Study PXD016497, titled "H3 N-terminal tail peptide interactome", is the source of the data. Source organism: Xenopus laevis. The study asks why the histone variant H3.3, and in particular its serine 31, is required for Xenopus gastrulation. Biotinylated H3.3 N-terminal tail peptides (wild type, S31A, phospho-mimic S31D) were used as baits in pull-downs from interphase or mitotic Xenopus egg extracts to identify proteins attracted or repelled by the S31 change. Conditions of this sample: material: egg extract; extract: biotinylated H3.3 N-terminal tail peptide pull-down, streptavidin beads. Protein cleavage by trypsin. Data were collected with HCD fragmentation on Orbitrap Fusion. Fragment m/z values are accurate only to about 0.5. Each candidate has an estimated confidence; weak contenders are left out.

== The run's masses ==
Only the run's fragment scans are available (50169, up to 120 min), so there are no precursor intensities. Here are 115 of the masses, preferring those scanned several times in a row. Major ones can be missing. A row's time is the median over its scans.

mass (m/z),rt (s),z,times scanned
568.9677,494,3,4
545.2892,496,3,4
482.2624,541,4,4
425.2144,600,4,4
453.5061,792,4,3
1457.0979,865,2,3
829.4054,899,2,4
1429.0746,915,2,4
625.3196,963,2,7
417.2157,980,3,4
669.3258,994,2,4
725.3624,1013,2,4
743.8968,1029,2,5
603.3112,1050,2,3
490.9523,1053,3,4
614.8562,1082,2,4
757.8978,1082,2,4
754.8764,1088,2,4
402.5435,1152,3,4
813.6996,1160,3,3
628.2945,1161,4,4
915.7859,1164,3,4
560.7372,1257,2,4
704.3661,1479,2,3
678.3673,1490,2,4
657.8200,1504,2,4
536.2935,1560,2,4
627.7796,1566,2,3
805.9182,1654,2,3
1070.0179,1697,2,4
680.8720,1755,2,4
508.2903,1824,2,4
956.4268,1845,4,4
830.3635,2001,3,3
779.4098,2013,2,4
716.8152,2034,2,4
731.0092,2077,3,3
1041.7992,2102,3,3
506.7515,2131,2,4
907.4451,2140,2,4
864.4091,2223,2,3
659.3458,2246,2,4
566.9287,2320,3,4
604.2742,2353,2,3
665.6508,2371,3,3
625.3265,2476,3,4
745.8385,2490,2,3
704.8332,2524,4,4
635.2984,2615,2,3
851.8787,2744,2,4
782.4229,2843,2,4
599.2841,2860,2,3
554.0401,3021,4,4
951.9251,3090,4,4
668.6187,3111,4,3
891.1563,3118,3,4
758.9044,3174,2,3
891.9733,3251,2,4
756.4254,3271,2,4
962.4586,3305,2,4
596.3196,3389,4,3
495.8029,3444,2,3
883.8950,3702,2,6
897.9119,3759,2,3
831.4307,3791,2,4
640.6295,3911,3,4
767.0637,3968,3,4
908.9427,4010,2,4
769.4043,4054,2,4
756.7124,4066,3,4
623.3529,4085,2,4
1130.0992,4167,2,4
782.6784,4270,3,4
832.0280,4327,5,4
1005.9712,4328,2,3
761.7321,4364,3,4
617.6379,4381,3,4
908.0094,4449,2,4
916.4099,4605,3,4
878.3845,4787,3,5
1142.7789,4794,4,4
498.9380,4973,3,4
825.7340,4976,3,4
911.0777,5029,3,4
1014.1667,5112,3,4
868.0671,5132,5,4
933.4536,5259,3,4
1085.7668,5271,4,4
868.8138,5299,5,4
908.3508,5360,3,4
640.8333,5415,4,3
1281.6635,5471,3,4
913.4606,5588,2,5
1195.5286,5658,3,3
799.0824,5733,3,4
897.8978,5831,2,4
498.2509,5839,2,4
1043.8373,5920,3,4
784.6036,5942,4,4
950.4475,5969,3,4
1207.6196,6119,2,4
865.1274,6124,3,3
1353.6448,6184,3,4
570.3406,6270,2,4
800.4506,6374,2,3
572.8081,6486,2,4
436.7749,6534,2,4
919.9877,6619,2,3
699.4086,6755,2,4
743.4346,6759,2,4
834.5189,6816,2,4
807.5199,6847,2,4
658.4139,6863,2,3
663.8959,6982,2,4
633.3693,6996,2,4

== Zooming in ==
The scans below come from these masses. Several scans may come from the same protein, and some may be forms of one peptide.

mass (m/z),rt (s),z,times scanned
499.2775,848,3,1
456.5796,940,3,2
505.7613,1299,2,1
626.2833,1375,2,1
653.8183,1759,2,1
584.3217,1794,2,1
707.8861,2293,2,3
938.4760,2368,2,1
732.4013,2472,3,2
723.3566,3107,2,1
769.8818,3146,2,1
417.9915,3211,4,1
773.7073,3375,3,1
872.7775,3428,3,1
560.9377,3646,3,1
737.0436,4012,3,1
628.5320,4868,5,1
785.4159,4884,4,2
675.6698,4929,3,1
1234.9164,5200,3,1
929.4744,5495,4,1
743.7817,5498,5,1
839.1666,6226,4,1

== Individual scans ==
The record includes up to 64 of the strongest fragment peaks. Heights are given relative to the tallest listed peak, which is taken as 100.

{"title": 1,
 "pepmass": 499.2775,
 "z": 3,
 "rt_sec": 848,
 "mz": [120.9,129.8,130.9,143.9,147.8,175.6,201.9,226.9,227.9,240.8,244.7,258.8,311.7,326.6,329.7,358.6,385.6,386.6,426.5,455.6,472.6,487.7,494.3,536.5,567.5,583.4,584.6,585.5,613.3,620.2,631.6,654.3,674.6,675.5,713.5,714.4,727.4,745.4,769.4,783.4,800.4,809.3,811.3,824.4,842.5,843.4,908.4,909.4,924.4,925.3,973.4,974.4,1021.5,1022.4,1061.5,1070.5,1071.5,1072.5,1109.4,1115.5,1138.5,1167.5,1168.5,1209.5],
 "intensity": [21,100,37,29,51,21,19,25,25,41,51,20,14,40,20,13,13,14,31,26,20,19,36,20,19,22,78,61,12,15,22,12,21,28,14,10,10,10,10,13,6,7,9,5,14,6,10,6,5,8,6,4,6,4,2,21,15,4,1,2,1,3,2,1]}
First choice: KEAPPMEKPEVIK (99%)
Peak assignments:
129.8	b2++
244.7	y4++
426.5	b4+
487.7	y8++
567.5	y5-H2O+
584.6	y10++
620.2	y11++
654.3	b6+
675.5	b12++ or y12-H2O++
713.5	y6+
783.4	b7+
842.5	y7+
843.4	y7+ isotope
973.4	y8+
974.4	y8+ isotope

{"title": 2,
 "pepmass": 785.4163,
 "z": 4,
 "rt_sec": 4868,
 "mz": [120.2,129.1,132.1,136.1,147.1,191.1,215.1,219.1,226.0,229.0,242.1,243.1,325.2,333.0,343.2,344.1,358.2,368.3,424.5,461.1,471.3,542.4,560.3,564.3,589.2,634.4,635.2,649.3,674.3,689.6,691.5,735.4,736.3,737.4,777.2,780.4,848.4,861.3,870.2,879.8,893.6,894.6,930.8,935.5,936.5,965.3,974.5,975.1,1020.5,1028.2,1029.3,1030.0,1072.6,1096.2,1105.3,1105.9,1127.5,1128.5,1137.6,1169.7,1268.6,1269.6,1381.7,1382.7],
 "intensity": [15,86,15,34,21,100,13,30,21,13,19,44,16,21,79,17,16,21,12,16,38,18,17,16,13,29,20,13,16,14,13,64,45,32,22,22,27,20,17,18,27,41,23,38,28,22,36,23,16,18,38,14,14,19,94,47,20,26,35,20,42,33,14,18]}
First choice: AFNQVEIKPEMIGHYLGEFSITYKPVK (99%)
Peak assignments:
129.1	y1-H2O+
136.1	imm Y
147.1	y1+
191.1	a2+
219.1	b2+
229.0	y2-NH3+
325.2	y3-H2O+
333.0	b3+
343.2	y3+
368.3	y6++
461.1	b4+
471.3	y4+
560.3	b5+
634.4	y5+
691.5	y12++
735.4	y6+
848.4	y7+
870.2	y15++
879.8	b15++
893.6	y23+++
935.5	y8+
936.5	y8+ isotope
965.3	b25+++
974.5	y25+++
1029.3	b18++
1096.2	y19-H2O++
1105.3	y19++
1268.6	y11+
1269.6	y11+ isotope
1381.7	y12+
1382.7	b12-H2O+

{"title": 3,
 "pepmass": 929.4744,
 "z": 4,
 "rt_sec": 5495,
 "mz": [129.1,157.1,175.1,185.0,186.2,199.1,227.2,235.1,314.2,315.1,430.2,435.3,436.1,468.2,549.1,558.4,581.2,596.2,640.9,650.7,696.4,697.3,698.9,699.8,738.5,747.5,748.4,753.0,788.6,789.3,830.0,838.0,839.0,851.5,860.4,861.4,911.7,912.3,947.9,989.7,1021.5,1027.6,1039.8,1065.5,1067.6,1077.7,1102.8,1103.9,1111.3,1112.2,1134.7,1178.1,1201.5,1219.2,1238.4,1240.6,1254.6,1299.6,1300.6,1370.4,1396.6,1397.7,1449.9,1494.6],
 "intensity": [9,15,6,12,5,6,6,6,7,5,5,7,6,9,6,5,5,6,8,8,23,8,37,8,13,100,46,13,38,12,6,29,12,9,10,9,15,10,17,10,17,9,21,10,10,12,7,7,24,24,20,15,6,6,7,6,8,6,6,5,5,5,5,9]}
First choice: ALEATIEHIRQELAVFSSPEPPPHTSTPEDFIR (99%)
Peak assignments:
157.1	a2+ or y1-H2O+
175.1	y1+
185.0	b2+
314.2	b3+
435.3	y3+
468.2	b5-H2O+
581.2	b6-H2O+
650.7	y11++
696.4	b12++
698.9	y12++
747.5	y13++
753.0	b13++
788.6	b14++
838.0	b15++
860.4	y7-NH3+ or y15++
911.7	b16++
947.9	y17++
989.7	b18-H2O++
1039.8	y27+++
1065.5	y9+
1111.3	b20++ or y29+++
1134.7	b10+ or y30+++
1299.6	y11+
1396.6	y12+
1494.6	y26++

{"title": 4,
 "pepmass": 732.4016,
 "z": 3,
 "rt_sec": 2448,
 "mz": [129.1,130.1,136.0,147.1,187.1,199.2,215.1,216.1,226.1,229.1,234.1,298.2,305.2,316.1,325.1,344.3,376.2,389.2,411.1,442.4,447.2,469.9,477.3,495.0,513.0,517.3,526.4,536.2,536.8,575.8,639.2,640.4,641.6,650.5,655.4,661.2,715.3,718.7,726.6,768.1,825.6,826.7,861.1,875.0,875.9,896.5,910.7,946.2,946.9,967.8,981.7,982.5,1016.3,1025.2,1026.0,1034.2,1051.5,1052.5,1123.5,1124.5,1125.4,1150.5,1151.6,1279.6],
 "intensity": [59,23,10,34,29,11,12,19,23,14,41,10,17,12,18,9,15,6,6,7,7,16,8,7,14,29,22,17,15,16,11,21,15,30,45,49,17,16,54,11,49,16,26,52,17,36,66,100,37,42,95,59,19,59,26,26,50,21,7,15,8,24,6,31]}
First choice: LTPQGQRDLDRIAGQVAAASK (99%)
Peak assignments:
129.1	y1-H2O+
147.1	y1+
187.1	a2+
215.1	b2+
216.1	y2-H2O+
234.1	y2+
305.2	y3+
376.2	y4+
447.2	y5+
536.2	y11++
650.5	y13++
661.2	y19+++
726.6	prec-H2O+++
825.6	b15++
875.0	b16++
896.5	b8+
910.7	b17++
946.2	b18++
981.7	b19++
1016.3	b20-H2O++
1025.2	b20++
1124.5	b10+
1125.4	b10+ isotope

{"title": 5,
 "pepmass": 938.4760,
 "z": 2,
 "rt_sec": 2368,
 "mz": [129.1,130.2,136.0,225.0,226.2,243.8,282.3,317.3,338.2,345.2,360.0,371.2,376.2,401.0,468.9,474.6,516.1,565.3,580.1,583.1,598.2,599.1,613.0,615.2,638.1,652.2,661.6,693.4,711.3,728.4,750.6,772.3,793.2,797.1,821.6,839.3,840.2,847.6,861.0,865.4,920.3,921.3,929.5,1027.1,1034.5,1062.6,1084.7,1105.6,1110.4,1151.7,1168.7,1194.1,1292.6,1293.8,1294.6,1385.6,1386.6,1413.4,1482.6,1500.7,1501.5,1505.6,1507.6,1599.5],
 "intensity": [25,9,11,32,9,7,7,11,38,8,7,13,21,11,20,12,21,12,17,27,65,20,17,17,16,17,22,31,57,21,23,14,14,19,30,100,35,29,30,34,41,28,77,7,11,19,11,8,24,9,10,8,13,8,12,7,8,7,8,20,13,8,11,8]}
First choice: (ac)-GDRPDLGEIDKFDKTK (90%)
Peak assignments:
129.1	y1-H2O+
371.2	b3+
376.2	y3+
565.3	b5-H2O+
583.1	b5+
638.1	y5+
693.4	b12++
865.4	b15++ or b8-NH3+
929.5	prec-H2O++
1105.6	y9-H2O+
1110.4	b10+
1385.6	b12+
1386.6	b12+ isotope
1482.6	b13-H2O+
1500.7	b13+
1501.5	b13+ isotope
1505.6	y13+

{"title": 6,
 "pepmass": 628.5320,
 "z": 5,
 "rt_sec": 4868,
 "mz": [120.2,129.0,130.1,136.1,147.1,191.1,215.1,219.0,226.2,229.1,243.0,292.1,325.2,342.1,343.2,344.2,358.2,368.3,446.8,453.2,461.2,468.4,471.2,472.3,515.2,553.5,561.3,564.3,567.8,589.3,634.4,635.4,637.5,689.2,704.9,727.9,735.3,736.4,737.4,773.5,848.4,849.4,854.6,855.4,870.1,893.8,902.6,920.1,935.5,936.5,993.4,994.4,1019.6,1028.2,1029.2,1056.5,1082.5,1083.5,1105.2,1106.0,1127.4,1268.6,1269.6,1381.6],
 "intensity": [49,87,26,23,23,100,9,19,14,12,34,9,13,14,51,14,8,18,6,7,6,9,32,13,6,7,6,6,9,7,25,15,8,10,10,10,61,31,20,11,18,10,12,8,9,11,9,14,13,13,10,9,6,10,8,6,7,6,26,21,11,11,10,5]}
The same neutral mass as scan 2, in a different charge state and at about the same time. Shared peaks include scan 2's y6++, y7+, y8+, y11+, y12+, y15++, y19++ and y23+++.
First choice: AFNQVEIKPEMIGHYLGEFSITYKPVK (99%)
Peak assignments:
120.2	imm F
129.0	y1-H2O+
136.1	imm Y
147.1	y1+
191.1	a2+
219.0	b2+
229.1	y2-NH3+
325.2	y3-H2O+
343.2	y3+
368.3	y6++
453.2	y4-H2O+
461.2	b4+
468.4	y8++
471.2	y4+
472.3	y4+ isotope
561.3	y14+++
634.4	y5+
689.2	b6+
704.9	y18+++
735.3	y6+
736.4	y6+ isotope
848.4	y7+
849.4	y7+ isotope
870.1	y15++
893.8	y23+++
935.5	y8+
1056.5	y18++
1082.5	y9+
1083.5	y9+ isotope
1105.2	y19++
1268.6	y11+
1269.6	y11+ isotope
1381.6	y12+

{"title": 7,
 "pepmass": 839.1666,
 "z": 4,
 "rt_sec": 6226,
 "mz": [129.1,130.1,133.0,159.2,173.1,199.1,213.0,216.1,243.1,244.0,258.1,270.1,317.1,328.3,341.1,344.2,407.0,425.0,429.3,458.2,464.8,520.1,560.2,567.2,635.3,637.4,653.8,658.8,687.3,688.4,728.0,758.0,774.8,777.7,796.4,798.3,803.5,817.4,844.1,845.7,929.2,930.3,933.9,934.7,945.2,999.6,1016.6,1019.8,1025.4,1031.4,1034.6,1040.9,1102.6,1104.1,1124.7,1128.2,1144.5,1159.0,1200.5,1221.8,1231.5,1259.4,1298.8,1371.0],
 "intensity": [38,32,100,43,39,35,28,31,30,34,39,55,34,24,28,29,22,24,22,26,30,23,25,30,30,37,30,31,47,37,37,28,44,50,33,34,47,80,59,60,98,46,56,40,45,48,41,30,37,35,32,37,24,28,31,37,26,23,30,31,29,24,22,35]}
First choice: EGISQEALHTQMQTSVQEISNLIEPMAAAAR (60%)
Peak assignments:
159.2	a2+ or y3++
317.1	y3+
344.2	y7++
687.3	y7+
999.6	b18++
1144.5	y21++

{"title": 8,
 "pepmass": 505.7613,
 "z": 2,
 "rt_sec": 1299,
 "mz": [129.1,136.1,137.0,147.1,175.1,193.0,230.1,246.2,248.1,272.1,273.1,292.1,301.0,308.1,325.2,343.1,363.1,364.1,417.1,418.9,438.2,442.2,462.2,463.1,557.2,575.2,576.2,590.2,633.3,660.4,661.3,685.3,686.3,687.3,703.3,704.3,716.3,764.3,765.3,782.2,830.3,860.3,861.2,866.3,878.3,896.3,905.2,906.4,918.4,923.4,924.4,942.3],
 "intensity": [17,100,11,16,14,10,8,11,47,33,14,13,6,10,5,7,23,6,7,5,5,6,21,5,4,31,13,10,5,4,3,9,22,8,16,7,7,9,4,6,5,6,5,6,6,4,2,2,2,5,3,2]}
First choice: SGYQLVDTK (99%)
Peak assignments:
129.1	y1-H2O+
136.1	imm Y
147.1	y1+
230.1	y2-H2O+
248.1	y2+
308.1	b3+
343.1	y6-H2O++
363.1	y3+
364.1	y3+ isotope
462.2	y4+
463.1	y4+ isotope
557.2	y5-H2O+
575.2	y5+
576.2	y5+ isotope
685.3	y6-H2O+
686.3	y6-NH3+
687.3	y6-NH3+ isotope
703.3	y6+
704.3	y6+ isotope
866.3	y7+
906.4	y8-NH3+
923.4	y8+
924.4	y8+ isotope

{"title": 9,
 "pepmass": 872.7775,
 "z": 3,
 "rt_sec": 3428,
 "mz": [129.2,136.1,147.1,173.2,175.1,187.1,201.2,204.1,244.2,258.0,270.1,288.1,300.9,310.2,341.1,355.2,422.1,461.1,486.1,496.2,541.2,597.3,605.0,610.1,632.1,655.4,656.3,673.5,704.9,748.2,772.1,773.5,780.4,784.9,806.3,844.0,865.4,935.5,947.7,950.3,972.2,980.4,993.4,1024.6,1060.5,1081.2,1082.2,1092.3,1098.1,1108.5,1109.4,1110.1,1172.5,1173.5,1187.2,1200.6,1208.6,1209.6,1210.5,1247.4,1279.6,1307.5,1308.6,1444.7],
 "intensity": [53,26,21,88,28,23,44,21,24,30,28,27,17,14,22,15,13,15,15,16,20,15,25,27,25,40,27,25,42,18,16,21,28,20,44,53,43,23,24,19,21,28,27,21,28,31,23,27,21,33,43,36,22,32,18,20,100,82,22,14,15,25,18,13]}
First choice: TVSLGASAKDELHVVEAEGINYEGK (99%)
Peak assignments:
136.1	imm Y
147.1	y1+
173.2	a2+
187.1	y2-NH3+
201.2	b2+
204.1	y2+
270.1	b3-H2O+
288.1	b3+
496.2	y4+
605.0	y11++
632.1	b19+++
655.4	b13++
704.9	b14++
780.4	y7+
806.3	y23+++
844.0	y15++
947.7	b19++
980.4	y9+
1108.5	y21++
1109.4	y10+
1172.5	b12+
1208.6	y11+
1209.6	y11+ isotope
1307.5	y12+
1308.6	y12+ isotope
1444.7	y13+

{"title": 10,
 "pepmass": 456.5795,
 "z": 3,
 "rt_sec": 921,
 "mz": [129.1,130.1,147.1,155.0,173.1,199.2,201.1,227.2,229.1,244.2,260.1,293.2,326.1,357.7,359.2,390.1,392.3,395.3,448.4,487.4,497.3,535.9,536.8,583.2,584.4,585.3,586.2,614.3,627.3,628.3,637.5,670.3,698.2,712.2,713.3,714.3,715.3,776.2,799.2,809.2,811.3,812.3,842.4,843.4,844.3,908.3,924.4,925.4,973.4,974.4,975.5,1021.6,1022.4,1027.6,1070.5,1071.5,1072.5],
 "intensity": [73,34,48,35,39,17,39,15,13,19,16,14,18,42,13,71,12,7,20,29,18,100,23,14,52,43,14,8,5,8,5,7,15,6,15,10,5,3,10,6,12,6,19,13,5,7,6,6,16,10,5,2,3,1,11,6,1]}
Compared with scan 1, the neutral mass is about 128.09 Da lighter. Recurring here: scan 1's y6+, y7+, y8+, y8++ and y10++.
First choice: EAPPMEKPEVIK (99%)
Peak assignments:
129.1	y1-H2O+
147.1	y1+
173.1	a2+
201.1	b2+
260.1	y2+
293.2	y5++
357.7	y6++ or y9+++
359.2	y3+
390.1	y10+++
392.3	b7++
395.3	b4+
487.4	y8++
535.9	y9++
584.4	y10++
585.3	y5+
586.2	y5+ isotope
713.3	y6+
842.4	y7+
843.4	y7+ isotope
973.4	y8+
974.4	y8+ isotope
1070.5	y9+
1071.5	y9+ isotope

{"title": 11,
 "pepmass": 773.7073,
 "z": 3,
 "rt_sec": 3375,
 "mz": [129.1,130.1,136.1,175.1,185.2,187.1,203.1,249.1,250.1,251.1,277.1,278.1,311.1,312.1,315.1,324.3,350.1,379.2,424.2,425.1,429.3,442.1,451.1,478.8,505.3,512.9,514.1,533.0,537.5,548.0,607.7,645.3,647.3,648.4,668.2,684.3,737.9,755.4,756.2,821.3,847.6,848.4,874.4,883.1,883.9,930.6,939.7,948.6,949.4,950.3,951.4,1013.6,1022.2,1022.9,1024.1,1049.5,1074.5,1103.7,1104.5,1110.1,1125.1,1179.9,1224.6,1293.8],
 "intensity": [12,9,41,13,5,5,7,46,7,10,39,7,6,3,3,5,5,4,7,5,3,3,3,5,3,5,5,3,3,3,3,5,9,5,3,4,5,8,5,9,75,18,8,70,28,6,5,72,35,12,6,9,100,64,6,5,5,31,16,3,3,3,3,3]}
First choice: IYFMAGSSRQEVESSPFVER (99%)
Peak assignments:
136.1	imm Y
175.1	y1+
249.1	a2+
277.1	b2+
324.3	y5++
424.2	b3+
647.3	y5+
648.4	y5+ isotope
821.3	y7+
847.6	y15++
874.4	y16-NH3++ or y16-H2O++
883.1	y16++
948.6	y17++
1013.6	b9+ or y18-NH3++
1022.2	y18++
1049.5	y9+
1103.7	y19++

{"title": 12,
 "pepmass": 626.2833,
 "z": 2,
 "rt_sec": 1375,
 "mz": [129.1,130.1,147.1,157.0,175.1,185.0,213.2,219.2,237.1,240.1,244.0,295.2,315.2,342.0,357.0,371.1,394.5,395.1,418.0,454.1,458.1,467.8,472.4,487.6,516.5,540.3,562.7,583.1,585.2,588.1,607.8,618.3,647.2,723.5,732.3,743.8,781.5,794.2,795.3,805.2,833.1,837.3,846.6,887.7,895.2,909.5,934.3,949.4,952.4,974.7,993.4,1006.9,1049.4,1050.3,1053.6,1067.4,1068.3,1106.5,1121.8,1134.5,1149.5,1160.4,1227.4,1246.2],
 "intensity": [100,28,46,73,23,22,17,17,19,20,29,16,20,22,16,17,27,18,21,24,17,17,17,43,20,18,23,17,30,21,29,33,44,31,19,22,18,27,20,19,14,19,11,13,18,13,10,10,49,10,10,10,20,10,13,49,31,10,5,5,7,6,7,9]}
First choice: ALDGTFNDENR (99%)
Peak assignments:
157.0	a2+
175.1	y1+
185.0	b2+
357.0	b4+
418.0	y3+
458.1	b5+
647.2	y5+
794.2	y6+
895.2	y7+
934.3	y8-H2O+
952.4	y8+
1049.4	y9-H2O+ or a10+
1067.4	y9+
1068.3	y9+ isotope

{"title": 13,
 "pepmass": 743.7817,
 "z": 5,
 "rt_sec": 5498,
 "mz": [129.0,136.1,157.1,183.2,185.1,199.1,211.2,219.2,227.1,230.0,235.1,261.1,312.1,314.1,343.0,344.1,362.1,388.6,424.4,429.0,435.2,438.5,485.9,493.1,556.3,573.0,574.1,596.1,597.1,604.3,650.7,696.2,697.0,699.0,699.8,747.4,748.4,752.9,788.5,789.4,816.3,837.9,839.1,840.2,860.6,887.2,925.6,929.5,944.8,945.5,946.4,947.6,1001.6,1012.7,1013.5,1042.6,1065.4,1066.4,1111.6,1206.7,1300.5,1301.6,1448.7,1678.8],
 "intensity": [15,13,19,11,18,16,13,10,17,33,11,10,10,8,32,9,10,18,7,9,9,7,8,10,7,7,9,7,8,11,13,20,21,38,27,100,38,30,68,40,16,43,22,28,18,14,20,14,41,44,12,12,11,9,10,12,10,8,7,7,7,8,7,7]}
The same neutral mass as scan 3, in a different charge state and at about the same time. Recurring here: scan 3's b3+, b13++, b14++, b15++, y3+, y9+, y12++ and y13++.
First choice: ALEATIEHIRQELAVFSSPEPPPHTSTPEDFIR (99%)
Peak assignments:
157.1	a2+ or y1-H2O+
185.1	b2+
314.1	b3+
388.6	y6++
424.4	b8-H2O++
435.2	y3+
597.1	y16-H2O+++
699.0	y12++
747.4	y13++
752.9	b13++
788.5	b14++
837.9	b15++
1065.4	y9+
1066.4	y9+ isotope
1111.6	b20++

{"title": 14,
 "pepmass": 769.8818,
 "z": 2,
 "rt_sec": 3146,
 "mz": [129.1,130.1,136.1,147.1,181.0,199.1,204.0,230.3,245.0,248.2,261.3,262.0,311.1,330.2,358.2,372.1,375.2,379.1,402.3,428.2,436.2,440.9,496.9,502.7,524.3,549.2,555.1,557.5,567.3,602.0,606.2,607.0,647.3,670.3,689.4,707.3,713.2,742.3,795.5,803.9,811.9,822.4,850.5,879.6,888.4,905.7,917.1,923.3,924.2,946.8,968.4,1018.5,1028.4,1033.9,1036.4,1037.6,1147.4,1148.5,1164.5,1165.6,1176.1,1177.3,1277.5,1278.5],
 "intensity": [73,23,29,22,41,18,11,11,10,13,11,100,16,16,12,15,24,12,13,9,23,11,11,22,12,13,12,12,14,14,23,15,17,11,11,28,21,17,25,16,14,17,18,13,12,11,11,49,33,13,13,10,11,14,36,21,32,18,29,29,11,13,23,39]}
First choice: NM(ox)LQITDTGIGMTK (99%)
Peak assignments:
129.1	y1-H2O+
147.1	y1+
245.0	b2-NH3+
248.2	y2+
262.0	b2+
358.2	b3-NH3+
375.2	b3+
379.1	y3+
436.2	y4+
549.2	y5+
606.2	y6+
689.4	a6+ or y7-H2O+
707.3	y7+
822.4	y8+
923.3	y9+
924.2	y9+ isotope
1018.5	y10-H2O+
1036.4	y10+
1037.6	y10+ isotope
1147.4	y11-NH3+
1148.5	y11-NH3+ isotope
1164.5	y11+
1277.5	y12+

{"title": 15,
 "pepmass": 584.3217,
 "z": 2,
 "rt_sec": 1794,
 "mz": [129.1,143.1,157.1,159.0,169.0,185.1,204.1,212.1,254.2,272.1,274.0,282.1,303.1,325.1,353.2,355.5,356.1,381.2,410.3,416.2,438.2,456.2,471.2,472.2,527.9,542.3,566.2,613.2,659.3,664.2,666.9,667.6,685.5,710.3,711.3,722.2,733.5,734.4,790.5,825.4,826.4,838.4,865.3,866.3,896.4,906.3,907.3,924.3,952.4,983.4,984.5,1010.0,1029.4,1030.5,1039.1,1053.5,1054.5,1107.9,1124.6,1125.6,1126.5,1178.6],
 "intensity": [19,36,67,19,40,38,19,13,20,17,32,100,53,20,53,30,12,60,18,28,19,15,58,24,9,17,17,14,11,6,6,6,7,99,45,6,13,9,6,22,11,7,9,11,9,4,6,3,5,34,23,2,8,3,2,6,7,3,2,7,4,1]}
First choice: ALSADPAAPNLK (99%)
Peak assignments:
129.1	y1-H2O+
157.1	a2+
185.1	b2+
254.2	b3-H2O+
272.1	b3+
325.1	b4-H2O+
355.5	y7++
471.2	y4+
472.2	y4+ isotope
542.3	y5+
613.2	y6+
710.3	y7+
711.3	y7+ isotope
825.4	y8+
826.4	y8+ isotope
896.4	y9+
983.4	y10+
984.5	y10+ isotope

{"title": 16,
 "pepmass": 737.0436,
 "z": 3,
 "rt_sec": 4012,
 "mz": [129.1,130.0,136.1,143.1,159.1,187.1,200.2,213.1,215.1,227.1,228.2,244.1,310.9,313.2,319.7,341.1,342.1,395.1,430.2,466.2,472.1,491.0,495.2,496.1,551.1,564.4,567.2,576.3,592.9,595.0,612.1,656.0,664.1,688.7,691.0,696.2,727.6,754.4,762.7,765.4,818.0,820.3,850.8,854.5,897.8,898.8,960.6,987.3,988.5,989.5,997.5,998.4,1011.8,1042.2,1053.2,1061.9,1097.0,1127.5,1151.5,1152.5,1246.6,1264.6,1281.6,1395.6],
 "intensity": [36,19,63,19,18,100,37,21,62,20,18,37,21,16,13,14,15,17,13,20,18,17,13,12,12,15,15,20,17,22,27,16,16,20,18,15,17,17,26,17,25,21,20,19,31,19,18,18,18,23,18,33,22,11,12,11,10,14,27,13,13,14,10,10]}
First choice: TLAESALQMLYTSKEAGGNPK (99%)
Peak assignments:
129.1	y1-H2O+
136.1	imm Y
187.1	a2+
215.1	b2+
227.1	y2-NH3+
244.1	y2+
341.1	y3-NH3+
466.2	y13+++
472.1	y5+
495.2	y10++
576.3	y11++
762.7	y14++
854.5	y16++
897.8	y17++ or b17++
988.5	y10+
998.4	y19++
1151.5	y11+
1152.5	y11+ isotope
1264.6	y12+
1395.6	y13+

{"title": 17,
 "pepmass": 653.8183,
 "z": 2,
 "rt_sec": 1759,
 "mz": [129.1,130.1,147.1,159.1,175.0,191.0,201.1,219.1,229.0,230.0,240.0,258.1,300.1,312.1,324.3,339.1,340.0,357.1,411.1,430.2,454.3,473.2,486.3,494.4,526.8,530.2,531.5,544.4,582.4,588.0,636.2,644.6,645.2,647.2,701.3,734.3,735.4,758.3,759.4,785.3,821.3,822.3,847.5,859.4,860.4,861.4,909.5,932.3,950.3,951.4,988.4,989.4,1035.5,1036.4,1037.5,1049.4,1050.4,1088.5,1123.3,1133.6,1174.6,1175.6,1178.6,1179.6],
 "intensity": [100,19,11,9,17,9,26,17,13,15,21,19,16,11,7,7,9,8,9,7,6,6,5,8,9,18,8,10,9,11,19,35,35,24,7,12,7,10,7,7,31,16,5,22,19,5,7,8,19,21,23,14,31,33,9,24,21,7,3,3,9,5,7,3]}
Against scan 11, the neutral mass is about 1012.48 Da lighter. The peaks in common include scan 11's y1+, y5+, y5++, y7+ and y9+.
First choice: QEVESSPFVER (99%)
Peak assignments:
175.0	y1+
230.0	a2+
240.0	b2-H2O+
258.1	b2+
324.3	y5++
339.1	b3-H2O+
340.0	b3-NH3+
357.1	b3+
411.1	y7++
644.6	prec-H2O++
647.2	y5+
734.3	y6+
735.4	y6+ isotope
821.3	y7+
822.3	y7+ isotope
950.3	y8+
1049.4	y9+
1178.6	y10+
1179.6	y10+ isotope

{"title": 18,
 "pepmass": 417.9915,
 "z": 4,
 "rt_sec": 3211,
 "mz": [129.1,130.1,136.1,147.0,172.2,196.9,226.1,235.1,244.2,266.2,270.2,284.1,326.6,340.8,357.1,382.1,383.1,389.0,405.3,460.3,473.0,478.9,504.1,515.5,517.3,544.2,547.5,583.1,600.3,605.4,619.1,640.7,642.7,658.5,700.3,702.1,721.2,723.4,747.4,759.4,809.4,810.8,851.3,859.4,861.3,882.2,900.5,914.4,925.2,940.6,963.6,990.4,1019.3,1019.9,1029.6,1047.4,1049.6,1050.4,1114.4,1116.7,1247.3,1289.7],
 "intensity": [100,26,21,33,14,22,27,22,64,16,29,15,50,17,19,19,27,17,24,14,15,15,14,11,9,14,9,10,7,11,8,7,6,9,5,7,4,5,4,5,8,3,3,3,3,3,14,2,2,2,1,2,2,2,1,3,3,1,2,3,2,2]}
First choice: HKPGFLELKDFLPK (99%)
Peak assignments:
129.1	y1-H2O+
147.0	y1+
226.1	y2-H2O+
244.2	y2+
266.2	b2+
284.1	b5++
340.8	b6++
357.1	y3+
405.3	b7++
504.1	y4+
517.3	b9-NH3++ or b9-H2O++
583.1	b10++
619.1	y5+
747.4	y6+
809.4	b7+

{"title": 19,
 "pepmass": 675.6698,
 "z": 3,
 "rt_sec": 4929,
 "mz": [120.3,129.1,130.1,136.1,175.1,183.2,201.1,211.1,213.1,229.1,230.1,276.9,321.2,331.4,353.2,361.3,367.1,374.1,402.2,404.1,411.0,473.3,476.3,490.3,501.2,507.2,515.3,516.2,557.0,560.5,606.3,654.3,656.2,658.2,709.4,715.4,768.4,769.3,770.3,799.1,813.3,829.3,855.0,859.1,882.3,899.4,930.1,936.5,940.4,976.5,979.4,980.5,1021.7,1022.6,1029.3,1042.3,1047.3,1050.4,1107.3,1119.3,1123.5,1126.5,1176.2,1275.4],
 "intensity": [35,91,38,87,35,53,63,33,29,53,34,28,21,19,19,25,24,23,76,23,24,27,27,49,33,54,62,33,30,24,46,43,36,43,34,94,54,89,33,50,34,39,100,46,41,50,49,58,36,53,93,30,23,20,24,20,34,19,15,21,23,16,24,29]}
First choice: KYSQFMNFPIYVWSSK (99%)
Peak assignments:
129.1	y1-H2O+
136.1	imm Y
321.2	y3+
490.3	y8++
507.2	y4+ or b4+
606.3	y5+
654.3	b5+
769.3	y6+
770.3	y6+ isotope
882.3	y7+
899.4	b7+
940.4	b15++
979.4	y8+
980.5	y8+ isotope
1126.5	y9+

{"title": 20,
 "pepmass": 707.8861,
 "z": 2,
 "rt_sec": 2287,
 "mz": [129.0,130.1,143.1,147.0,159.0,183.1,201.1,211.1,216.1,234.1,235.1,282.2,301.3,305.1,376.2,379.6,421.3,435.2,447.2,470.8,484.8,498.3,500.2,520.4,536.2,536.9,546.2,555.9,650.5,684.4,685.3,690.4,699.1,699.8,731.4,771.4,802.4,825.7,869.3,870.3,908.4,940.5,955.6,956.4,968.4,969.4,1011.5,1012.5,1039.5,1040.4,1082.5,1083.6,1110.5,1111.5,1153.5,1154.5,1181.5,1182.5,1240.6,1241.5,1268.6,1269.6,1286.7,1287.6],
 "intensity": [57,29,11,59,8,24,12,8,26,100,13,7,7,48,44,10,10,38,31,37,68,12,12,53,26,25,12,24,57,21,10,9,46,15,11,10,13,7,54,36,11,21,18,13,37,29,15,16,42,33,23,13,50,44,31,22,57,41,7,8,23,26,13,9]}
Compared with scan 4, this peptide measures about 780.43 Da lighter. The peaks in common include that scan's y1+, y2+, y3+, y4+, y5+, y11++ and y13++. Moved by the same mass, divided by the ion's charge: that scan's b15++ to 435.2 (b8++ here), b16++ to 484.8 (b9++ here), b17++ to 520.4 (b10++ here), b18++ to 555.9 (b11++ here).
First choice: DLDRIAGQVAAASK (99%)
Peak assignments:
129.0	y1-H2O+
147.0	y1+
201.1	a2+
211.1	b2-H2O+
216.1	y2-H2O+
234.1	y2+
305.1	y3+
376.2	y4+
435.2	b8++
447.2	y5+
484.8	b9++
500.2	b4+
520.4	b10++
536.2	y11++
546.2	y6+
555.9	b11++
650.5	y13++
684.4	b6+
685.3	b6+ isotope
699.1	prec-H2O++
731.4	y8+
802.4	y9+
869.3	b8+
870.3	b8+ isotope
940.5	a9+
968.4	b9+
969.4	b9+ isotope
1011.5	a10+
1039.5	b10+
1040.4	b10+ isotope
1082.5	a11+
1110.5	b11+
1111.5	b11+ isotope
1181.5	b12+
1182.5	b12+ isotope
1240.6	a13+
1268.6	b13+

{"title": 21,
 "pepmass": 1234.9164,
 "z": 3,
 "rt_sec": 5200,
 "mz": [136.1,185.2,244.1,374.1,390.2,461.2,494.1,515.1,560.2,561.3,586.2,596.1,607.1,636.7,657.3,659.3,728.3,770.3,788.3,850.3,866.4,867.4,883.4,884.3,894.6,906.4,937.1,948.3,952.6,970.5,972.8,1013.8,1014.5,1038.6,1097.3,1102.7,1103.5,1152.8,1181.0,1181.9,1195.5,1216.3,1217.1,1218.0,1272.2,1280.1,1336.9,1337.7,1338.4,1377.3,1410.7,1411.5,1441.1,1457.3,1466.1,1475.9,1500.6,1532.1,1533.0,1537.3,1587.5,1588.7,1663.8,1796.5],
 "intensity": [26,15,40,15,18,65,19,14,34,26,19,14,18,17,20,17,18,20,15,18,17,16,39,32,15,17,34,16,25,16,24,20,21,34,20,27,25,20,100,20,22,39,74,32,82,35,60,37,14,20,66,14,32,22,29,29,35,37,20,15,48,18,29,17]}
First choice: YSQDFNEFLQAGVEMAGQSQNKEDQAQVVSNLK (90%)
Peak assignments:
136.1	imm Y
374.1	y3+
461.2	y4+
494.1	b4+
560.2	y5+
636.7	b10++
659.3	y6+
770.3	y7-NH3+
866.4	b7-H2O+
937.1	y17++
972.8	y18++
1102.7	y20++
1181.0	y22++
1216.3	y23++
1280.1	y24++
1336.9	y25++
1532.1	y28++

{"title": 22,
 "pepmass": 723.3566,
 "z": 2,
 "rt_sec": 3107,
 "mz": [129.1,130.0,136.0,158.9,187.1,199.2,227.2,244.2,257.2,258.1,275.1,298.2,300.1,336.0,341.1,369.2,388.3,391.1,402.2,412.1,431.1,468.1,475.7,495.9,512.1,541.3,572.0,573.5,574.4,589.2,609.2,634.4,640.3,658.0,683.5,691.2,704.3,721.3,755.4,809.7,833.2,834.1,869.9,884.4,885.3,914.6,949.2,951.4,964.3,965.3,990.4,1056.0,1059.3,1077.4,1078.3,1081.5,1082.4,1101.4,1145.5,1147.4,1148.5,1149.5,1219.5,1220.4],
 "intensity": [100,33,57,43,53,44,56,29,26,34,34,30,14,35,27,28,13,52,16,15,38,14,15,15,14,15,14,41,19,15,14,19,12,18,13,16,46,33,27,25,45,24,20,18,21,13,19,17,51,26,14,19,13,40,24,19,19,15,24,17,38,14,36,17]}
First choice: LLAALMEDEGGNGR (99%)
Peak assignments:
199.2	a2+
227.2	b2+
298.2	b3+
341.1	a4+
369.2	b4+
589.2	y6+
704.3	y7+
833.2	y8+
834.1	y8+ isotope
964.3	y9+
965.3	y9+ isotope
1077.4	y10+
1078.3	y10+ isotope
1082.4	b11-H2O+
1148.5	y11+
1149.5	y11+ isotope
1219.5	y12+
1220.4	y12+ isotope

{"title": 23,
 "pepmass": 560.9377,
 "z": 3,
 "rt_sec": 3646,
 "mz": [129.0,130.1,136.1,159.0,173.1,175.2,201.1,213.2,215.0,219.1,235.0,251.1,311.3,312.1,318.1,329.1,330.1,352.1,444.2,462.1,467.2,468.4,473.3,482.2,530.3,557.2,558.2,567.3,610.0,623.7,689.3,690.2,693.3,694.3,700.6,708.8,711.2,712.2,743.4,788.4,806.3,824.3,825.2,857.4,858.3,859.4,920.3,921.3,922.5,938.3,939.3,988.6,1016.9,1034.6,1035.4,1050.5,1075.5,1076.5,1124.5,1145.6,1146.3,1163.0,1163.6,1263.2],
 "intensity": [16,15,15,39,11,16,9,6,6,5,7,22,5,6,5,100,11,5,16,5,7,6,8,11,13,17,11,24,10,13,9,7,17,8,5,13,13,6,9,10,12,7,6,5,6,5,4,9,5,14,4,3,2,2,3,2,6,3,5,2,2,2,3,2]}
First choice: LHTDDELNWLDPGR (99%)
Peak assignments:
159.0	imm W
175.2	y1+
215.0	y2-NH3+
251.1	b2+
312.1	y3-NH3+
329.1	y3+
352.1	b3+
444.2	y4+
467.2	b4+
557.2	y5+
693.3	b6-H2O+
694.3	b6-H2O+ isotope
711.2	b6+
712.2	b6+ isotope
743.4	y6+
806.3	b7-H2O+
824.3	b7+
857.4	y7+
938.3	b8+
939.3	b8+ isotope
1124.5	b9+

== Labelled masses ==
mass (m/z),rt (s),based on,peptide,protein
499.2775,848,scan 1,KEAPPMEKPEVIK,rps15
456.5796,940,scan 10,EAPPMEKPEVIK,rps15
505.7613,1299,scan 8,SGYQLVDTK,hsp90b1.S
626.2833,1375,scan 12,ALDGTFNDENR,Talin-1 (A0A974GZT7)
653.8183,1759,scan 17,QEVESSPFVER,hsp90b1.S
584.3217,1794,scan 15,ALSADPAAPNLK,Talin-1 (A0A974GZT7)
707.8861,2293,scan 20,DLDRIAGQVAAASK,Small ribosomal subunit protein eS19 (A0AA97PYN5)
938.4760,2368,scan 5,(ac)-GDRPDLGEIDKFDKTK,a variant or close relative of Uncharacterized protein (A0A974E0K3)
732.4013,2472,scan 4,LTPQGQRDLDRIAGQVAAASK,Small ribosomal subunit protein eS19 (A0AA97PYN5)
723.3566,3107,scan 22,LLAALMEDEGGNGR,Talin-1 (A0A974GZT7)
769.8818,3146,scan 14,NM(ox)LQITDTGIGMTK,hsp90b1.S
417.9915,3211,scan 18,HKPGFLELKDFLPK,Talin-1 (A0A974GZT7)
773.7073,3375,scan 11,IYFMAGSSRQEVESSPFVER,hsp90b1.S
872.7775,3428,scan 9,TVSLGASAKDELHVVEAEGINYEGK,npm1
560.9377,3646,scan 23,LHTDDELNWLDPGR,Talin-1 (A0A974GZT7)
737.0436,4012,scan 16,TLAESALQMLYTSKEAGGNPK,Talin-1 (A0A974GZT7)
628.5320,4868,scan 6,AFNQVEIKPEMIGHYLGEFSITYKPVK,rps15
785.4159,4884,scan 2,AFNQVEIKPEMIGHYLGEFSITYKPVK,rps15
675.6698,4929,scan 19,KYSQFMNFPIYVWSSK,hsp90b1.S
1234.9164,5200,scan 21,YSQDFNEFLQAGVEMAGQSQNKEDQAQVVSNLK,Talin-1 (A0A974GZT7)
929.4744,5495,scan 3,ALEATIEHIRQELAVFSSPEPPPHTSTPEDFIR,Talin-1 (A0A974GZT7)
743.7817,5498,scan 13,ALEATIEHIRQELAVFSSPEPPPHTSTPEDFIR,Talin-1 (A0A974GZT7)
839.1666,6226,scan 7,EGISQEALHTQMQTSVQEISNLIEPMAAAAR (uncertain),"Talin-1 (A0A974GZT7), if the peptide is right"

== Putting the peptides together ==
- Scans 1, 2, 6 and 10: 3 peptides of Small ribosomal subunit protein uS19 (rps15, P20342). These scans cover residues 65-77 and 101-127 of its 145 residues.
- Scans 3, 12, 13, 15, 16, 18, 21, 22 and 23: 8 peptides of Talin-1 (XELAEV_18004235mg, A0A974GZT7). These scans cover residues 237-250, 327-340, 665-678, 1345-1377, 1392-1403, 1616-1626, 1838-1858 and 2216-2248 of its 2612 residues. Scan 7 may belong here too.
- Scans 4 and 20: 2 peptides of Small ribosomal subunit protein eS19 (XELAEV_18003966mg, A0AA97PYN5). These scans cover residues 168-188 of its 191 residues.
- Scans 8, 11, 14, 17 and 19: 5 peptides of Endoplasmin (hsp90b1.S, Q6PAE3). These scans cover residues 143-156, 270-285, 537-556 and 724-732 of its 805 residues.